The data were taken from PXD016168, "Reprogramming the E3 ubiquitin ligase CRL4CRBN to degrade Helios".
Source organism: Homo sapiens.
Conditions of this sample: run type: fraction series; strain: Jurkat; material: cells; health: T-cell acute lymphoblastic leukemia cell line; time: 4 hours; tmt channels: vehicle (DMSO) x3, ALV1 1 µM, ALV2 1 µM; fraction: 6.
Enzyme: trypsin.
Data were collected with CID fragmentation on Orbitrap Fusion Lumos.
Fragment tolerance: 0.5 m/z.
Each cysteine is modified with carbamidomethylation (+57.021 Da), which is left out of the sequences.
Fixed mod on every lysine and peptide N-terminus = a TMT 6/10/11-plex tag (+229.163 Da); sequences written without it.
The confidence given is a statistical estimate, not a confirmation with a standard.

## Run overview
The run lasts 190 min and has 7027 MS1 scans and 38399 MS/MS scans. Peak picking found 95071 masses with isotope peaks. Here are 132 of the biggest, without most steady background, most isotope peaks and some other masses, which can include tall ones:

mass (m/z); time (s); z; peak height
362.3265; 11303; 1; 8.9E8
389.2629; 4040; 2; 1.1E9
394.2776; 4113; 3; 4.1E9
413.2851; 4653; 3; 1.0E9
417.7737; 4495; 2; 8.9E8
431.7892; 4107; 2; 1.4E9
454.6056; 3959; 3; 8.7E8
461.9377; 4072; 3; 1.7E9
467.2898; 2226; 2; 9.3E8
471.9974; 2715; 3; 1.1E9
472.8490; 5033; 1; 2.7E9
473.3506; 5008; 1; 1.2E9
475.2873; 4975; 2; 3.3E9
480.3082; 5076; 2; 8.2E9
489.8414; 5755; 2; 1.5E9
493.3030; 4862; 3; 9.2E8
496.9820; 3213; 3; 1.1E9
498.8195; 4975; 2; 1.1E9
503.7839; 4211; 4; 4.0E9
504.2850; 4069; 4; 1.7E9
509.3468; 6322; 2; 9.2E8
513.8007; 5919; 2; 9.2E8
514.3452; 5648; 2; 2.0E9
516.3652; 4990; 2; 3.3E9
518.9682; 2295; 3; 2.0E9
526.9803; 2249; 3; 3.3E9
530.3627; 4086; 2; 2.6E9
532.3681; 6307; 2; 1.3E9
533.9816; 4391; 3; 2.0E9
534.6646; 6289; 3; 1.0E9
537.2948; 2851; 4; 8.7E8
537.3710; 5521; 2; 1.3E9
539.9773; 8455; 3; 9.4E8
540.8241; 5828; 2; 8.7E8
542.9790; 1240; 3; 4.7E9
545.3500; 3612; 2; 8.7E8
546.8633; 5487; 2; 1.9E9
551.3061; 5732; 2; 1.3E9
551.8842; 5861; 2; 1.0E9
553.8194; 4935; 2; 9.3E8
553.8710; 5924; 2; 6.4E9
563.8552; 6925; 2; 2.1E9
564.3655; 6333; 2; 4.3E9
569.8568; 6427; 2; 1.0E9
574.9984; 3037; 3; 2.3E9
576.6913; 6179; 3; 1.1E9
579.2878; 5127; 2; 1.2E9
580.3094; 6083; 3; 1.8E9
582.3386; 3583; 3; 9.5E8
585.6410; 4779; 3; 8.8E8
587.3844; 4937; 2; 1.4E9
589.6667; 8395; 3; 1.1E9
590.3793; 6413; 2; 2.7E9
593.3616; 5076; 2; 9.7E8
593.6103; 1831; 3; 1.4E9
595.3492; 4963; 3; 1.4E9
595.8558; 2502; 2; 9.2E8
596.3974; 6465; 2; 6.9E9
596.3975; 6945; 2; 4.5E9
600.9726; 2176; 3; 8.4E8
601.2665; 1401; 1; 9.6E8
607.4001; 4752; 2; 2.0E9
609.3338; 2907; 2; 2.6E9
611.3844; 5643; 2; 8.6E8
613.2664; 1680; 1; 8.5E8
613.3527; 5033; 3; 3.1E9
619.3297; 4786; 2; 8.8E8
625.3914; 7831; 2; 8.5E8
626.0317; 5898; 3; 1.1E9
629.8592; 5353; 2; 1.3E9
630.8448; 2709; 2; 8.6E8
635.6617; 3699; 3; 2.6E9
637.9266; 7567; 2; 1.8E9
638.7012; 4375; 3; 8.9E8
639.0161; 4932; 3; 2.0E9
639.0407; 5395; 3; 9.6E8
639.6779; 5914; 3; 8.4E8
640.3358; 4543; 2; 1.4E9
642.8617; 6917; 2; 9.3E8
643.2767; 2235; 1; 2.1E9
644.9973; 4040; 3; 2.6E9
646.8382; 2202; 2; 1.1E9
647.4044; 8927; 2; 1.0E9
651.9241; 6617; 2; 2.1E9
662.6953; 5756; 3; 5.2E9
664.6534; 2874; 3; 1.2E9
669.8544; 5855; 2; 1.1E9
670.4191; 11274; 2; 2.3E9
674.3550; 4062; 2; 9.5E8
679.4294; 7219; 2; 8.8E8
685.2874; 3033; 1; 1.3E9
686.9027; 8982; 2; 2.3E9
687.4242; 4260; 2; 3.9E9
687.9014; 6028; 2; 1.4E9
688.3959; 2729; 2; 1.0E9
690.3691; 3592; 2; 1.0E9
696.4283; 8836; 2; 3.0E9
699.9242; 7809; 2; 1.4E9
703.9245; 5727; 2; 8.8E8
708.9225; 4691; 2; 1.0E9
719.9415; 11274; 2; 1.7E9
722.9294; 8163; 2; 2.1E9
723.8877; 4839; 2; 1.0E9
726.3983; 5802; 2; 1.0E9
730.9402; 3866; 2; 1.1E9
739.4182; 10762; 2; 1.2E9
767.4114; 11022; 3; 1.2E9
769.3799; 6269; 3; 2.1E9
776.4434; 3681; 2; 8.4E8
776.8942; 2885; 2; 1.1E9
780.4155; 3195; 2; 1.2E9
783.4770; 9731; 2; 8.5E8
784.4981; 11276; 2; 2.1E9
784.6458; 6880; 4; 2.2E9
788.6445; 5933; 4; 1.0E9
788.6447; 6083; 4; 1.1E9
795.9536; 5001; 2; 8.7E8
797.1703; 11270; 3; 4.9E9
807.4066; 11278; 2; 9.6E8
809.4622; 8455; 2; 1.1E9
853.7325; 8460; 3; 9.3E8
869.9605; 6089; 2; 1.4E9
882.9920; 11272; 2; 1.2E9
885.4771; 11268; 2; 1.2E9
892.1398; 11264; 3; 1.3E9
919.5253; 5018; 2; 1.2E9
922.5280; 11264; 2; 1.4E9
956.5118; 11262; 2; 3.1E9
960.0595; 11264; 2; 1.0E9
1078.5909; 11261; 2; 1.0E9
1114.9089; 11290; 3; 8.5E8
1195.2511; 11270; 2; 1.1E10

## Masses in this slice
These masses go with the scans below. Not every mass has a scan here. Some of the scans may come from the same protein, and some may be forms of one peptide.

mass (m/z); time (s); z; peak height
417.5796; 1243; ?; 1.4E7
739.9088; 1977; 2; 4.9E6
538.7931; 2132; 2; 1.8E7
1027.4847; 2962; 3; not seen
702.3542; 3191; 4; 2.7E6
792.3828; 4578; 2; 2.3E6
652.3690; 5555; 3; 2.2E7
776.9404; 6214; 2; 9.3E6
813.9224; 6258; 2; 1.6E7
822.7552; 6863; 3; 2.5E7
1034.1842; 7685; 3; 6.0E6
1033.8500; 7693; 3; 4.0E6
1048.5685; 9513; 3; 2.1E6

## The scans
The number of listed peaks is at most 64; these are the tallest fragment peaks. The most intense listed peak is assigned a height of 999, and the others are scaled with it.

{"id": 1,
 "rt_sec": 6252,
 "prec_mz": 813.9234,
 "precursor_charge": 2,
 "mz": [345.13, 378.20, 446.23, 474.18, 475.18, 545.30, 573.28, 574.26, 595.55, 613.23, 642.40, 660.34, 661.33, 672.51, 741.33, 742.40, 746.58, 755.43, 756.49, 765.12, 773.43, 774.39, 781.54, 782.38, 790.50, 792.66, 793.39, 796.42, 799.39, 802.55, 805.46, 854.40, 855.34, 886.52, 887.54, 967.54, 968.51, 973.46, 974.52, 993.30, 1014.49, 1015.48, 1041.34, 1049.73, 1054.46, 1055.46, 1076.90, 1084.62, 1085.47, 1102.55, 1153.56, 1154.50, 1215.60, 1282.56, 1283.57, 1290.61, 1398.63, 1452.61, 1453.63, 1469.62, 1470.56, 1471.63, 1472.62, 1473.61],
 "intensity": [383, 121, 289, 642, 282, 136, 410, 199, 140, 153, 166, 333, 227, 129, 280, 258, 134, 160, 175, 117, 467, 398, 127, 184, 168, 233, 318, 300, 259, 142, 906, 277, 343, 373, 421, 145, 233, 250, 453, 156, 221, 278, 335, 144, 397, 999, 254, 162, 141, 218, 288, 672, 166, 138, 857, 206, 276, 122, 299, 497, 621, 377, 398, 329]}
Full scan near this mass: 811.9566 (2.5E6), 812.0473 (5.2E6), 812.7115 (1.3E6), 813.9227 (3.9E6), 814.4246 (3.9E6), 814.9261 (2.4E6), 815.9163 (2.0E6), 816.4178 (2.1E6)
Fragment assignments: 613.23 [y5]; 741.33 [y6 +Q]; 854.40 [y7 +I]; 967.54 [y8 +I]; 1054.46 [y9 +S]; 1153.56 [y10 +V]; 1282.56 [y11 +E]; 345.13 [b1 +D]; 474.18 [b2 +E]; 573.28 [b3 +V]; 660.34 [b4 +S]; 773.43 [b5 +I]; 886.52 [b6 +I]; 1014.49 [b7 +Q]; 1452.61 [b11]; 378.20 [y3-NH3]; 642.40 [b4-H2O]; 755.43 [b5-H2O]; 1084.62 [b8-NH3]; 1215.60 [b9-NH3]; 446.23 [a2]; 545.30 [a3]; 574.26 [b3 isotope]; 1085.47 [b8-NH3 isotope]
Rank 1: DEVSIIQSMGYR
Match confidence: 99%
Other candidates: n/a
Protein: Breast cancer type 1 susceptibility protein (BRCA1, P38398)

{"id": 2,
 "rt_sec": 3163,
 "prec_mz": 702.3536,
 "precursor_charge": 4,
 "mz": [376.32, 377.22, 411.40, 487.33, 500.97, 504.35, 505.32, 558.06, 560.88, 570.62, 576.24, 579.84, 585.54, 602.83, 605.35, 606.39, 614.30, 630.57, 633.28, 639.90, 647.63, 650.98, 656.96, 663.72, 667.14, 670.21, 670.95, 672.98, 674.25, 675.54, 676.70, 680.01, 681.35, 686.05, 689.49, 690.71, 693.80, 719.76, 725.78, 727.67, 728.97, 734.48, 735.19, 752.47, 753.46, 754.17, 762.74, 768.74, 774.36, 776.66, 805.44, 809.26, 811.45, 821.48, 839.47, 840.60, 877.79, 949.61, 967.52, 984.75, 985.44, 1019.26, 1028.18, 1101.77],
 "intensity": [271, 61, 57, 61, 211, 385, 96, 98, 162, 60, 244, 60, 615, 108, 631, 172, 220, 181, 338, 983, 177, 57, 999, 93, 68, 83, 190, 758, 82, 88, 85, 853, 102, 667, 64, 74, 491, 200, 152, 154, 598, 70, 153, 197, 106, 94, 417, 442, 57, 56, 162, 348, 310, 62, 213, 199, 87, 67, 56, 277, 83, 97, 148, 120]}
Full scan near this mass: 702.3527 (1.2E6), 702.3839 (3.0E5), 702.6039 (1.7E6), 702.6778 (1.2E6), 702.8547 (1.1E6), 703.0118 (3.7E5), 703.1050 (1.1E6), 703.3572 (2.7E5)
Fragment assignments: 376.32 [y1 +K]; 504.35 [y2 +Q]; 605.35 [y3 +T]; 752.47 [y4 +F]; 839.47 [y5 +S]; 967.52 [y7 +GA]; 776.66 [b11 2+]; 560.88 [b12 3+ +Q]; 614.30 [b13 3+ +C]; 633.28 [b14 3+ +G]; 984.75 [b15 2+ +A]; 656.96 [b15 3+]; 1028.18 [b16 2+ +S]; 1101.77 [b17 2+ +F]; 768.74 [b18 3+ +T]; 811.45 [b19 3+ +Q]; 487.33 [y2-NH3]; 734.48 [y4-H2O]; 821.48 [y5-H2O]; 949.61 [y7-H2O]; 377.22 [y1 isotope]; 505.32 [y2 isotope]; 606.39 [y3 isotope]; 753.46 [y4 isotope]
Rank 1: LPNGERPFHCNQCGASFTQK
Match confidence: 98%
Other candidates: n/a
Protein: Isoform 7 of Zinc finger protein Helios (IKZF2, Q9UKS7-7) (or a close relative)

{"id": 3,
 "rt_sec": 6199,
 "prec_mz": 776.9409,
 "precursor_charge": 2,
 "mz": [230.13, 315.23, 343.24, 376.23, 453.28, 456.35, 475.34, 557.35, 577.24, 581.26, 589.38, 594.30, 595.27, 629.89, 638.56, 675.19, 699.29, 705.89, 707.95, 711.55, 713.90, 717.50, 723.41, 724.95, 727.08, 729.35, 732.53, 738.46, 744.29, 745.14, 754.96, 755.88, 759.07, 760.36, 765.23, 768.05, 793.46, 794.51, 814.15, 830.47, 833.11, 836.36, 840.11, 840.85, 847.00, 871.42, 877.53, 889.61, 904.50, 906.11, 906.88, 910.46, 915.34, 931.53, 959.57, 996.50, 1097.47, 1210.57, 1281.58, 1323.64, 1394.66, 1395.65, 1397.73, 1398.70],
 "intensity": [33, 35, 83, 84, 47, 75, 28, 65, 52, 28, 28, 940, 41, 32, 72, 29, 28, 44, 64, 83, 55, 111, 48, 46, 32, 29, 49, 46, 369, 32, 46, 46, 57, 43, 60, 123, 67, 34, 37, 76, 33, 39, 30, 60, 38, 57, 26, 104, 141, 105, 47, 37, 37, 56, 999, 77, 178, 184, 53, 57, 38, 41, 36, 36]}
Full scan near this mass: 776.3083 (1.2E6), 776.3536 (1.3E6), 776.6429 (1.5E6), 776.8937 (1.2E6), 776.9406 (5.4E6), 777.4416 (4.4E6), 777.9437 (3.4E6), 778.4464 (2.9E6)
Fragment assignments: 594.30 [y5]; 723.41 [y6 +E]; 836.36 [y7 +I]; 996.50 [y8 +C]; 1097.47 [y9 +T]; 1210.57 [y10 +L]; 343.24 [b1 +L]; 456.35 [b2 +L]; 557.35 [b3 +T]; 717.50 [b4 +C]; 830.47 [b5 +I]; 959.57 [b6 +E]; 1281.58 [b9 +PPQ]; 577.24 [y5-NH3]; 699.29 [b4-H2O]; 315.23 [a1]; 931.53 [a6]; 768.05 [precursor-H2O 2+]; 595.27 [y5 isotope]
Rank 1: LLTCIEPPQPR
Match confidence: 99%
Other candidates: n/a
Protein: Serine/threonine-protein phosphatase 6 regulatory subunit 3 (PPP6R3, Q5H9R7)

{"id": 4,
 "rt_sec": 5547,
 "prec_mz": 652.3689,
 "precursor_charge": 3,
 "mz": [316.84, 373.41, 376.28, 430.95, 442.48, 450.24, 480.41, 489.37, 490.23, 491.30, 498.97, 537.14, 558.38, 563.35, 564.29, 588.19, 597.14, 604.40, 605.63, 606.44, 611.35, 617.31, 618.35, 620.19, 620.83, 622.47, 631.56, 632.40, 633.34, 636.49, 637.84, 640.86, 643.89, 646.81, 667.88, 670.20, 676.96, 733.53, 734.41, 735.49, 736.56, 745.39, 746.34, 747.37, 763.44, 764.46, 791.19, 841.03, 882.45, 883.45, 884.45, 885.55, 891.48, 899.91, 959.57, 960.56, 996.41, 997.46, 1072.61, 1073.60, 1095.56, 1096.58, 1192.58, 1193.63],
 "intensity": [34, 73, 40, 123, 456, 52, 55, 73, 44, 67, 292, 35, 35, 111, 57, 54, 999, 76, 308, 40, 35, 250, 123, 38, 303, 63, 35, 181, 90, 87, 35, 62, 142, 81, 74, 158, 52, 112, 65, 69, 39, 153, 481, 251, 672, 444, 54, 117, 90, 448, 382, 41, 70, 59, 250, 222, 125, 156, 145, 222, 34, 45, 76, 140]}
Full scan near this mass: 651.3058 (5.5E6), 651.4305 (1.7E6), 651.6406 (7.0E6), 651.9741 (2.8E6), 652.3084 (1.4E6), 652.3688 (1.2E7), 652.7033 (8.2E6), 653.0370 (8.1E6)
Fragment assignments: 489.37 [y4]; 617.31 [y5 +Q]; 746.34 [y6 +E]; 883.45 [y7 +H]; 442.48 [y7 2+]; 996.41 [y8 +I]; 498.97 [y8 2+]; 1095.56 [y9 +V]; 1192.58 [y10 +P]; 597.14 [y10 2+]; 450.24 [b2 +GY]; 563.35 [b3 +I]; 763.44 [b5 +SI]; 430.95 [b6 2+ +P]; 959.57 [b7 +V]; 480.41 [b7 2+]; 1072.61 [b8 +I]; 605.63 [b9 2+ +H]; 670.20 [b10 2+ +E]; 632.40 [b4-H2O]; 745.39 [b5-H2O]; 882.45 [b14-NH3 2+ or b14-H2O 2+]; 618.35 [y5 isotope]; 633.34 [b4-H2O isotope]; 747.37 [y6 isotope]
Rank 1: GYISIPVIHEQNVTR
Match confidence: 99%
Other candidates: n/a
Protein: BAG family molecular chaperone regulator 3 (BAG3, O95817)

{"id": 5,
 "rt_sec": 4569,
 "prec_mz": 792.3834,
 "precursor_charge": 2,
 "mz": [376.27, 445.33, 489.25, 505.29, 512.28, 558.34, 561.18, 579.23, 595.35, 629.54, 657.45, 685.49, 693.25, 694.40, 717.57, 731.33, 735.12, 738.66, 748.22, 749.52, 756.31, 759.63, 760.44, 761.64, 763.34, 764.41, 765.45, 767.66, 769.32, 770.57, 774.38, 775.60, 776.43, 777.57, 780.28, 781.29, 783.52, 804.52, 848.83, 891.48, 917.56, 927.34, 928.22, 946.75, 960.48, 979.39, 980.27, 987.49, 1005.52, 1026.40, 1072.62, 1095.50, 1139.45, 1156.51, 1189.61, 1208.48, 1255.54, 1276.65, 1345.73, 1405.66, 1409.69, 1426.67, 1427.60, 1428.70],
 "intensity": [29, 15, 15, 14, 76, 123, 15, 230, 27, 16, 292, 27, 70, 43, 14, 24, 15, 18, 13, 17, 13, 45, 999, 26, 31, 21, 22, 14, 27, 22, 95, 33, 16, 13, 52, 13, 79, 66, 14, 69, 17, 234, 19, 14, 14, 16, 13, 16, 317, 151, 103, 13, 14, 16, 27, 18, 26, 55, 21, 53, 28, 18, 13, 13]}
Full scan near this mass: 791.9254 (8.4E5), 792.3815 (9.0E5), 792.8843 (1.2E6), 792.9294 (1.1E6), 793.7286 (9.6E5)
Fragment assignments: 579.23 [y5]; 693.25 [y6 +N]; 780.28 [y7 +S]; 927.34 [y8 +F]; 1026.40 [y9 +V]; 558.34 [b3 +NTI]; 657.45 [b4 +V]; 804.52 [b5 +F]; 891.48 [b6 +S]; 1005.52 [b7 +N]; 1189.61 [b9 +PS]; 1276.65 [b10 +S]; 1405.66 [b11 +E]; 763.34 [y7-NH3]; 783.52 [precursor-H2O 2+]; 781.29 [y7 isotope]; 928.22 [y8 isotope]
Rank 1: NTIVFSNPSSEC
Match confidence: 99%
Other candidates: n/a
Protein: Transmembrane protein 131-like (TMEM131L, A2VDJ0)

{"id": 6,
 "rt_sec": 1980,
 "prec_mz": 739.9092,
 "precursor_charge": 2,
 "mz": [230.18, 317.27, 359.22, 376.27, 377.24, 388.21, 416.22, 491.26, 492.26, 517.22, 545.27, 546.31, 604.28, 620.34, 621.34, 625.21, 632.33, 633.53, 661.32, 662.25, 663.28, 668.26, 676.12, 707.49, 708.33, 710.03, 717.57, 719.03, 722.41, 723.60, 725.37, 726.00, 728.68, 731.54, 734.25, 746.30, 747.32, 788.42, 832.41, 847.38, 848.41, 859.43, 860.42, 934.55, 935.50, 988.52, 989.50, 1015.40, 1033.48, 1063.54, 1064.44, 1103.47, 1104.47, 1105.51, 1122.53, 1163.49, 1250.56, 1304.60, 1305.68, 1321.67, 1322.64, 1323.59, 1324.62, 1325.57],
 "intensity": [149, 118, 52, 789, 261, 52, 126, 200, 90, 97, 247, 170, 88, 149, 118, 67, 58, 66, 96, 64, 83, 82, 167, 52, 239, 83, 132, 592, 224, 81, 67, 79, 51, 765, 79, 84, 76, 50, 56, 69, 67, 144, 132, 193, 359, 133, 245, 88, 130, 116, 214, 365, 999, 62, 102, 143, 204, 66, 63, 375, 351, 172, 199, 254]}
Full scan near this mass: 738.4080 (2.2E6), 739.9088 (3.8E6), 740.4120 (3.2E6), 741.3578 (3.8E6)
Fragment assignments: 376.27 [y1 +K]; 491.26 [y2 +D]; 620.34 [y3 +E]; 847.38 [y5 +NI]; 934.55 [y6 +S]; 1063.54 [y7 +E]; 317.27 [b1 +S]; 416.22 [b2 +V]; 545.27 [b3 +E]; 632.33 [b4 +S]; 746.30 [b5 +N]; 859.43 [b6 +I]; 988.52 [b7 +E]; 1103.47 [b8 +D]; 359.22 [y1-NH3]; 388.21 [a2]; 517.22 [a3]; 604.28 [a4]; 377.24 [y1 isotope]
Rank 1: SVESNIEDK
Match confidence: 99%
Other candidates: n/a
Protein: Breast cancer type 1 susceptibility protein (BRCA1, P38398)

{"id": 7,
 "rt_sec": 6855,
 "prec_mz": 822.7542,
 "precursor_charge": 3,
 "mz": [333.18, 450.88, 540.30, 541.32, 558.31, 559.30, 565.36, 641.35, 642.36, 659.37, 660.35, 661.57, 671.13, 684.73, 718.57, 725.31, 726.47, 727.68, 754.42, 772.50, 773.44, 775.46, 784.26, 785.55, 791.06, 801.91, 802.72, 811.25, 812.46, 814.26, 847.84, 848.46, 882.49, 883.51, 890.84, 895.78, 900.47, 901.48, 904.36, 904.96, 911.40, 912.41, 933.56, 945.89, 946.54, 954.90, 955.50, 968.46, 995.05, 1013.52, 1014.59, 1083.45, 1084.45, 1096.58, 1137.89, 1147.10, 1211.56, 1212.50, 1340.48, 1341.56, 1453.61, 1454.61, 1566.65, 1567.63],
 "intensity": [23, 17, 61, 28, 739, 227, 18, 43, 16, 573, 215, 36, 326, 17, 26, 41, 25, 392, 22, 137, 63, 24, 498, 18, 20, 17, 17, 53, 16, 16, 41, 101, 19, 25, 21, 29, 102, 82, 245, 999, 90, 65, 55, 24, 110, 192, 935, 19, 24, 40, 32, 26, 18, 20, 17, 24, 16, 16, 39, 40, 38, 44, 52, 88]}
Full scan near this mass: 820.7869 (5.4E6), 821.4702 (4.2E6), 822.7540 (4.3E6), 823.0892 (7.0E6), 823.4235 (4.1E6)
Fragment assignments: 333.18 [y3 +GTR]; 558.31 [y5 +PQ]; 659.37 [y6 +T]; 772.50 [y7 +I]; 900.47 [y8 +Q]; 1013.52 [y9 +L]; 565.36 [b3 +ATY]; 725.31 [b4 +C]; 911.40 [b6 +SV]; 968.46 [b7 +G]; 1083.45 [b8 +D]; 1211.56 [b9 +Q]; 1340.48 [b10 +E]; 671.13 [b10 2+]; 1453.61 [b11 +L]; 727.68 [b11 2+]; 1566.65 [b12 +L]; 784.26 [b12 2+]; 847.84 [b13 2+ +Q]; 904.36 [b14 2+ +I]; 954.90 [b15 2+ +T]; 540.30 [y5-H2O]; 641.35 [y6-H2O]; 754.42 [y7-H2O]; 718.57 [b11-H2O 2+]; 945.89 [b15-H2O 2+]; 559.30 [y5 isotope]; 642.36 [y6-H2O isotope]; 660.35 [y6 isotope]; 726.47 [b4 isotope]; 773.44 [y7 isotope]; 912.41 [b6 isotope]; 1014.59 [y9 isotope]; 1084.45 [b8 isotope]; 1341.56 [b10 isotope]
Rank 1: ATYCSVGDQELLQITPQGTR
Match confidence: 99%
Other candidates: n/a
Protein: Breast cancer type 1 susceptibility protein (BRCA1, P38398)

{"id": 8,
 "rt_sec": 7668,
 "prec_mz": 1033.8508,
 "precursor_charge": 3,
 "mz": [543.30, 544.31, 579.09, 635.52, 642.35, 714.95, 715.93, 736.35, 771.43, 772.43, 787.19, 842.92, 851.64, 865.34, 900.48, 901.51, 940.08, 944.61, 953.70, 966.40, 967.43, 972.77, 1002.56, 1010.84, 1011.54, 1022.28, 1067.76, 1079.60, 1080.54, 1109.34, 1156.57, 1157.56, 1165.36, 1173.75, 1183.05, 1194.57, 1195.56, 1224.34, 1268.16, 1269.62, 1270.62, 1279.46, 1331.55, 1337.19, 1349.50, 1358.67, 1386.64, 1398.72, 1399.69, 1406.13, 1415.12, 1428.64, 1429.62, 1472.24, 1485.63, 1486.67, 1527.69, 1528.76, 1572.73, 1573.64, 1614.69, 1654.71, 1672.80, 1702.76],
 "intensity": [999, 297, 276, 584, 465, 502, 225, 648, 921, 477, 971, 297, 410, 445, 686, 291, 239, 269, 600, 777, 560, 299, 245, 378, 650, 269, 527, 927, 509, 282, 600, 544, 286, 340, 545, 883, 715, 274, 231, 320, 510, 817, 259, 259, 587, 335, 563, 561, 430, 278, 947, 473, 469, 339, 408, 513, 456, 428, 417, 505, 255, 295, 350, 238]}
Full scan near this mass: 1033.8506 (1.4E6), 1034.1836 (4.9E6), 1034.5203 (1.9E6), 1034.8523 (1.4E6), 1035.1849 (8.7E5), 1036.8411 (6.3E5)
Fragment assignments: 736.35 [y6]; 865.34 [y7 +E]; 966.40 [y8 +T]; 1079.60 [y9 +L]; 1194.57 [y10 +D]; 1331.55 [y11 +H]; 1428.64 [y12 +P]; 714.95 [y12 2+]; 1485.63 [y13 +G]; 1572.73 [y14 +S]; 787.19 [y14 2+]; 851.64 [y15 2+ +E]; 972.77 [y17 2+ +LE]; 1165.36 [y20 2+ +EQQ]; 1279.46 [y22 2+ +VE]; 1386.64 [y24 2+ +VD]; 543.30 [b3 +VVD]; 642.35 [b4 +V]; 771.43 [b5 +E]; 900.48 [b6 +E]; 1156.57 [b8 +QQ]; 1269.62 [b9 +L]; 1398.72 [b10 +E]; 1527.69 [b11 +E]; 1614.69 [b12 +S]; 953.70 [b15 2+ +GPH]; 1010.84 [b16 2+ +D]; 1067.76 [b17 2+ +L]; 1183.05 [b19 2+ +TE]; 1415.12 [b23 2+]; 944.61 [b15-H2O 2+]; 1224.34 [b20-H2O 2+]; 635.52 [y5 or b9 2+]; 1109.34 [b18-H2O 2+ or b18-NH3 2+]; 1406.13 [b23-NH3 2+ or b23-H2O 2+]; 544.31 [b3 isotope]; 772.43 [b5 isotope]; 901.51 [b6 isotope]; 967.43 [y8 isotope]; 1080.54 [y9 isotope]; 1157.56 [b8 isotope]; 1195.56 [y10 isotope]; 1399.69 [b10 isotope]; 1429.62 [y12 isotope]; 1528.76 [b11 isotope]; 1573.64 [y14 isotope]
Rank 1: VVDVEEQQLEESGPHDLTETSYLPR
Match confidence: 99%
Other candidates: n/a
Protein: Breast cancer type 1 susceptibility protein (BRCA1, P38398)

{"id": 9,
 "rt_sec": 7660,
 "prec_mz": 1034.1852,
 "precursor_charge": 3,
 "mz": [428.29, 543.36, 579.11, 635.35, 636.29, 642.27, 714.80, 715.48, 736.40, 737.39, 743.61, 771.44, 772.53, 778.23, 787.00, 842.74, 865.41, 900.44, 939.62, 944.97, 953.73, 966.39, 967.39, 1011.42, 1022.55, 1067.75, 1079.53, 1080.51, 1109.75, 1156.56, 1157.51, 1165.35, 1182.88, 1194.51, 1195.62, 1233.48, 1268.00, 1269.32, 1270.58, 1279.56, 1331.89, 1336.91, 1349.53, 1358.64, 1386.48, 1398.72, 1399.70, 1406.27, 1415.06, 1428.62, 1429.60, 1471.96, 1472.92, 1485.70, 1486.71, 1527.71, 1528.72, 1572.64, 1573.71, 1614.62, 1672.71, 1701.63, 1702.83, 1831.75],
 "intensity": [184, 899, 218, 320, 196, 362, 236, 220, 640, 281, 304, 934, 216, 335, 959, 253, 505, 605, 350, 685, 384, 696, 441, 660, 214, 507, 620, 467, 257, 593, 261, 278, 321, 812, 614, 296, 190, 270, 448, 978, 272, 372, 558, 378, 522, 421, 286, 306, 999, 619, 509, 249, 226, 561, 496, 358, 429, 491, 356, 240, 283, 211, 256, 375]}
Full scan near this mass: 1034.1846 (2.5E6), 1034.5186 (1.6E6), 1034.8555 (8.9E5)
Fragment assignments: 635.35 [y5]; 736.40 [y6 +T]; 865.41 [y7 +E]; 966.39 [y8 +T]; 1079.53 [y9 +L]; 1194.51 [y10 +D]; 1428.62 [y12 +PH]; 714.80 [y12 2+]; 1485.70 [y13 +G]; 743.61 [y13 2+]; 1572.64 [y14 +S]; 787.00 [y14 2+]; 1701.63 [y15 +E]; 1165.35 [y20 2+]; 1279.56 [y22 2+ +VE]; 1336.91 [y23 2+ +D]; 1386.48 [y24 2+ +V]; 428.29 [b2 +VV]; 543.36 [b3 +D]; 642.27 [b4 +V]; 771.44 [b5 +E]; 900.44 [b6 +E]; 1156.56 [b8 +QQ]; 1398.72 [b10 +LE]; 1527.71 [b11 +E]; 1614.62 [b12 +S]; 953.73 [b15 2+ +GPH]; 1011.42 [b16 2+ +D]; 1067.75 [b17 2+ +L]; 1182.88 [b19 2+ +TE]; 1233.48 [b20 2+ +T]; 1358.64 [b22 2+ +SY]; 1415.06 [b23 2+ +L]; 1268.00 [b21-H2O 2+ or b21-NH3 2+]; 737.39 [y6 isotope]; 772.53 [b5 isotope]; 967.39 [y8 isotope]; 1080.51 [y9 isotope]; 1157.51 [b8 isotope]; 1195.62 [y10 isotope]; 1399.70 [b10 isotope]; 1429.60 [y12 isotope]; 1486.71 [y13 isotope]; 1573.71 [y14 isotope]
Rank 1: VVDVEEQQLEESGPHDLTETSYLPR isolated at M+1
Match confidence: 65%
Other candidates: VVDVEEQQ[Deamidated]LEESGPHDLTETSYLPR [20%]; VVDVEEQ[Deamidated]QLEESGPHDLTETSYLPR [10%]
The extra dalton could be deamidation or an isotope peak.
Protein: Breast cancer type 1 susceptibility protein (BRCA1, P38398)

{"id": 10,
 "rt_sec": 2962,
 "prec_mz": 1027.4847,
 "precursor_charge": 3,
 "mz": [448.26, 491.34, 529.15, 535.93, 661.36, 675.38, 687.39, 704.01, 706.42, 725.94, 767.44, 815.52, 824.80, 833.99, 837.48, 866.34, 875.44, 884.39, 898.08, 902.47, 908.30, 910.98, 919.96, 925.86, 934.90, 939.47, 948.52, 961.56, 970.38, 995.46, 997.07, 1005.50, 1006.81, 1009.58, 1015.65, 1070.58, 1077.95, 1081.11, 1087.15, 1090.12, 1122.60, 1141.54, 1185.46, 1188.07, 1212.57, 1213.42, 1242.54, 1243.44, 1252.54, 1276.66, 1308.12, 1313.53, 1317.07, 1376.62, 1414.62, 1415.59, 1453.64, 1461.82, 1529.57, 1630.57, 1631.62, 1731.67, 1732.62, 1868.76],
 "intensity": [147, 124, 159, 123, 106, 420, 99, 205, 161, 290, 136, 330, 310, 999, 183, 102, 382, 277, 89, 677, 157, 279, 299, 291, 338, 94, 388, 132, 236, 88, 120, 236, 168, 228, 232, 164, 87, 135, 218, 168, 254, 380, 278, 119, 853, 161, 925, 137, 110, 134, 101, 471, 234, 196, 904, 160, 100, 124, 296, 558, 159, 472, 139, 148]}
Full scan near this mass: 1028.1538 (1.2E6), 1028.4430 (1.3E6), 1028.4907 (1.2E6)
Fragment assignments: 448.26 [y4]; 706.42 [y6 +EE]; 908.30 [y8 +AM]; 1185.46 [y10 +YN]; 1242.54 [y11 +G]; 1313.53 [y12 +A]; 1414.62 [y13 +T]; 1529.57 [y14 +D]; 1630.57 [y15 +T]; 1731.67 [y16 +T]; 866.34 [y16 2+]; 1868.76 [y17 +H]; 934.90 [y17 2+]; 970.38 [y18 2+ +A]; 1090.12 [y21 2+ +PAA]; 1276.66 [y25 2+]; 1376.62 [y27 2+ +AE]; 529.15 [b3 +VAE]; 687.39 [b5 +SA]; 902.47 [b7 +QS]; 1070.58 [b9 +PA]; 535.93 [b9 2+]; 1141.54 [b10 +A]; 1212.57 [b11 +A]; 675.38 [b12 2+ +H]; 725.94 [b13 2+ +T]; 833.99 [b15 2+ +TD]; 919.96 [b17 2+ +TA]; 948.52 [b18 2+ +G]; 1087.15 [b20 2+ +YN]; 1122.60 [b21 2+ +A]; 1188.07 [b22 2+ +M]; 1252.54 [b23 2+ +E]; 1317.07 [b24 2+ +E]; 1453.64 [b27 2+ +SVS]; 925.86 [y17-H2O 2+]; 961.56 [y18-H2O 2+]; 997.07 [y19-H2O 2+]; 1081.11 [y21-H2O 2+]; 767.44 [b14-H2O 2+]; 824.80 [b15-H2O 2+]; 875.44 [b16-H2O 2+]; 910.98 [b17-H2O 2+]; 939.47 [b18-H2O 2+]; 1077.95 [b20-H2O 2+]; 1308.12 [b24-H2O 2+]; 815.52 [b6 or y15 2+]; 884.39 [b16 2+ or b7-H2O]; 1213.42 [b11 isotope]; 1243.44 [y11 isotope]; 1415.59 [y13 isotope]; 1631.62 [y15 isotope]; 1732.62 [y16 isotope]
Rank 1: VAESAQSPAAAHTTDTAGYNAMEESVSR
Match confidence: 99%
Other candidates: n/a
Protein: Breast cancer type 1 susceptibility protein (BRCA1, P38398)

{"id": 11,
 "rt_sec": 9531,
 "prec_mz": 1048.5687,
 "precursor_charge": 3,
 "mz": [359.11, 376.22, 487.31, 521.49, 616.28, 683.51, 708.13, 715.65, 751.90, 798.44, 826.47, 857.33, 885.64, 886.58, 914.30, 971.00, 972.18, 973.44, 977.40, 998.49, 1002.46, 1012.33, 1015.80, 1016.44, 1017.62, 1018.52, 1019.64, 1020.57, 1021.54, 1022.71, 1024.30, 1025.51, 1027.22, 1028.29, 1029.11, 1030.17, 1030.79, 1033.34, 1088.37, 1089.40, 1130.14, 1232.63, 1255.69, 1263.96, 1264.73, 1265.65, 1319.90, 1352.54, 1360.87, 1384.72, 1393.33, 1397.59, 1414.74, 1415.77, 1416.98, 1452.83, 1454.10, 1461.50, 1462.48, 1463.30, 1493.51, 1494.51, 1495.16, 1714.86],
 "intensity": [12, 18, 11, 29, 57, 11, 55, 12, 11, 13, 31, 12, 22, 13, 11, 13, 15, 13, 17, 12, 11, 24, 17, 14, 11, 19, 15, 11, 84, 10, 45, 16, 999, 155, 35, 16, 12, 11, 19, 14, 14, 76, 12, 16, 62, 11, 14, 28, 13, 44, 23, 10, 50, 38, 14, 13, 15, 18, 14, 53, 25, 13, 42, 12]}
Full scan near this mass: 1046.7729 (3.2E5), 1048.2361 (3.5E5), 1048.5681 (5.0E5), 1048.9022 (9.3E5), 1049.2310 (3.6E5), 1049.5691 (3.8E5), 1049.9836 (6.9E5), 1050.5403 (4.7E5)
Fragment assignments: 885.64 [y6]; 521.49 [y7 2+ +R]; 1414.74 [y10 +PFE]; 708.13 [y10 2+]; 616.28 [b3 +EQE]; 826.47 [b5 +PI]; 886.58 [y6 isotope]; 1415.77 [y10 isotope]
Rank 1: EQEPIM[Oxidation]DNNISLVPFERPAVIEK isolated at M+1
Match confidence: 50%
Other candidates: EQEPIM[Oxidation]DN[Deamidated]NISLVPFERPAVIEK [40%]; EQEPIM[Oxidation]DNN[Deamidated]ISLVPFERPAVIEK [10%]
The extra dalton could be deamidation or an isotope peak.
Protein: Isoform 7 of Zinc finger protein Helios (IKZF2, Q9UKS7-7) (or a close relative)

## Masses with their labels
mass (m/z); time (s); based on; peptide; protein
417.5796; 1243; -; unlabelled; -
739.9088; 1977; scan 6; SVESNIEDK; BRCA1
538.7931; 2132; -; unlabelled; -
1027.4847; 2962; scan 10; VAESAQSPAAAHTTDTAGYNAMEESVSR; BRCA1
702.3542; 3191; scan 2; LPNGERPFHCNQCGASFTQK; IKZF2 (or a close relative)
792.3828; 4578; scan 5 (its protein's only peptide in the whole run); NTIVFSNPSSEC; TMEM131L (rests on one peptide)
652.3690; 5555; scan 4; GYISIPVIHEQNVTR; BAG3
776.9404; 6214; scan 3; LLTCIEPPQPR; PPP6R3
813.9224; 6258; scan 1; DEVSIIQSMGYR; BRCA1
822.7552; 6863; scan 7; ATYCSVGDQELLQITPQGTR; BRCA1
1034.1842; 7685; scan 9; VVDVEEQQLEESGPHDLTETSYLPR isolated at M+1 (uncertain); BRCA1
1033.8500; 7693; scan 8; VVDVEEQQLEESGPHDLTETSYLPR; BRCA1
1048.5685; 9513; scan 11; EQEPIM[Oxidation]DNNISLVPFERPAVIEK isolated at M+1 (uncertain); IKZF2 (or a close relative)

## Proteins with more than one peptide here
- Scans 1, 6, 7, 8, 9 and 10: 5 peptides of Breast cancer type 1 susceptibility protein (BRCA1, P38398). These scans cover residues 120-131, 194-213, 451-459, 1531-1555 and 1607-1634 of its 1863 residues.
- Scans 2 and 11: 2 peptides of Isoform 7 of Zinc finger protein Helios (IKZF2, Q9UKS7-7). These scans cover residues 107-126 and 174-196 of its 454 residues. Each could also come from a close relative.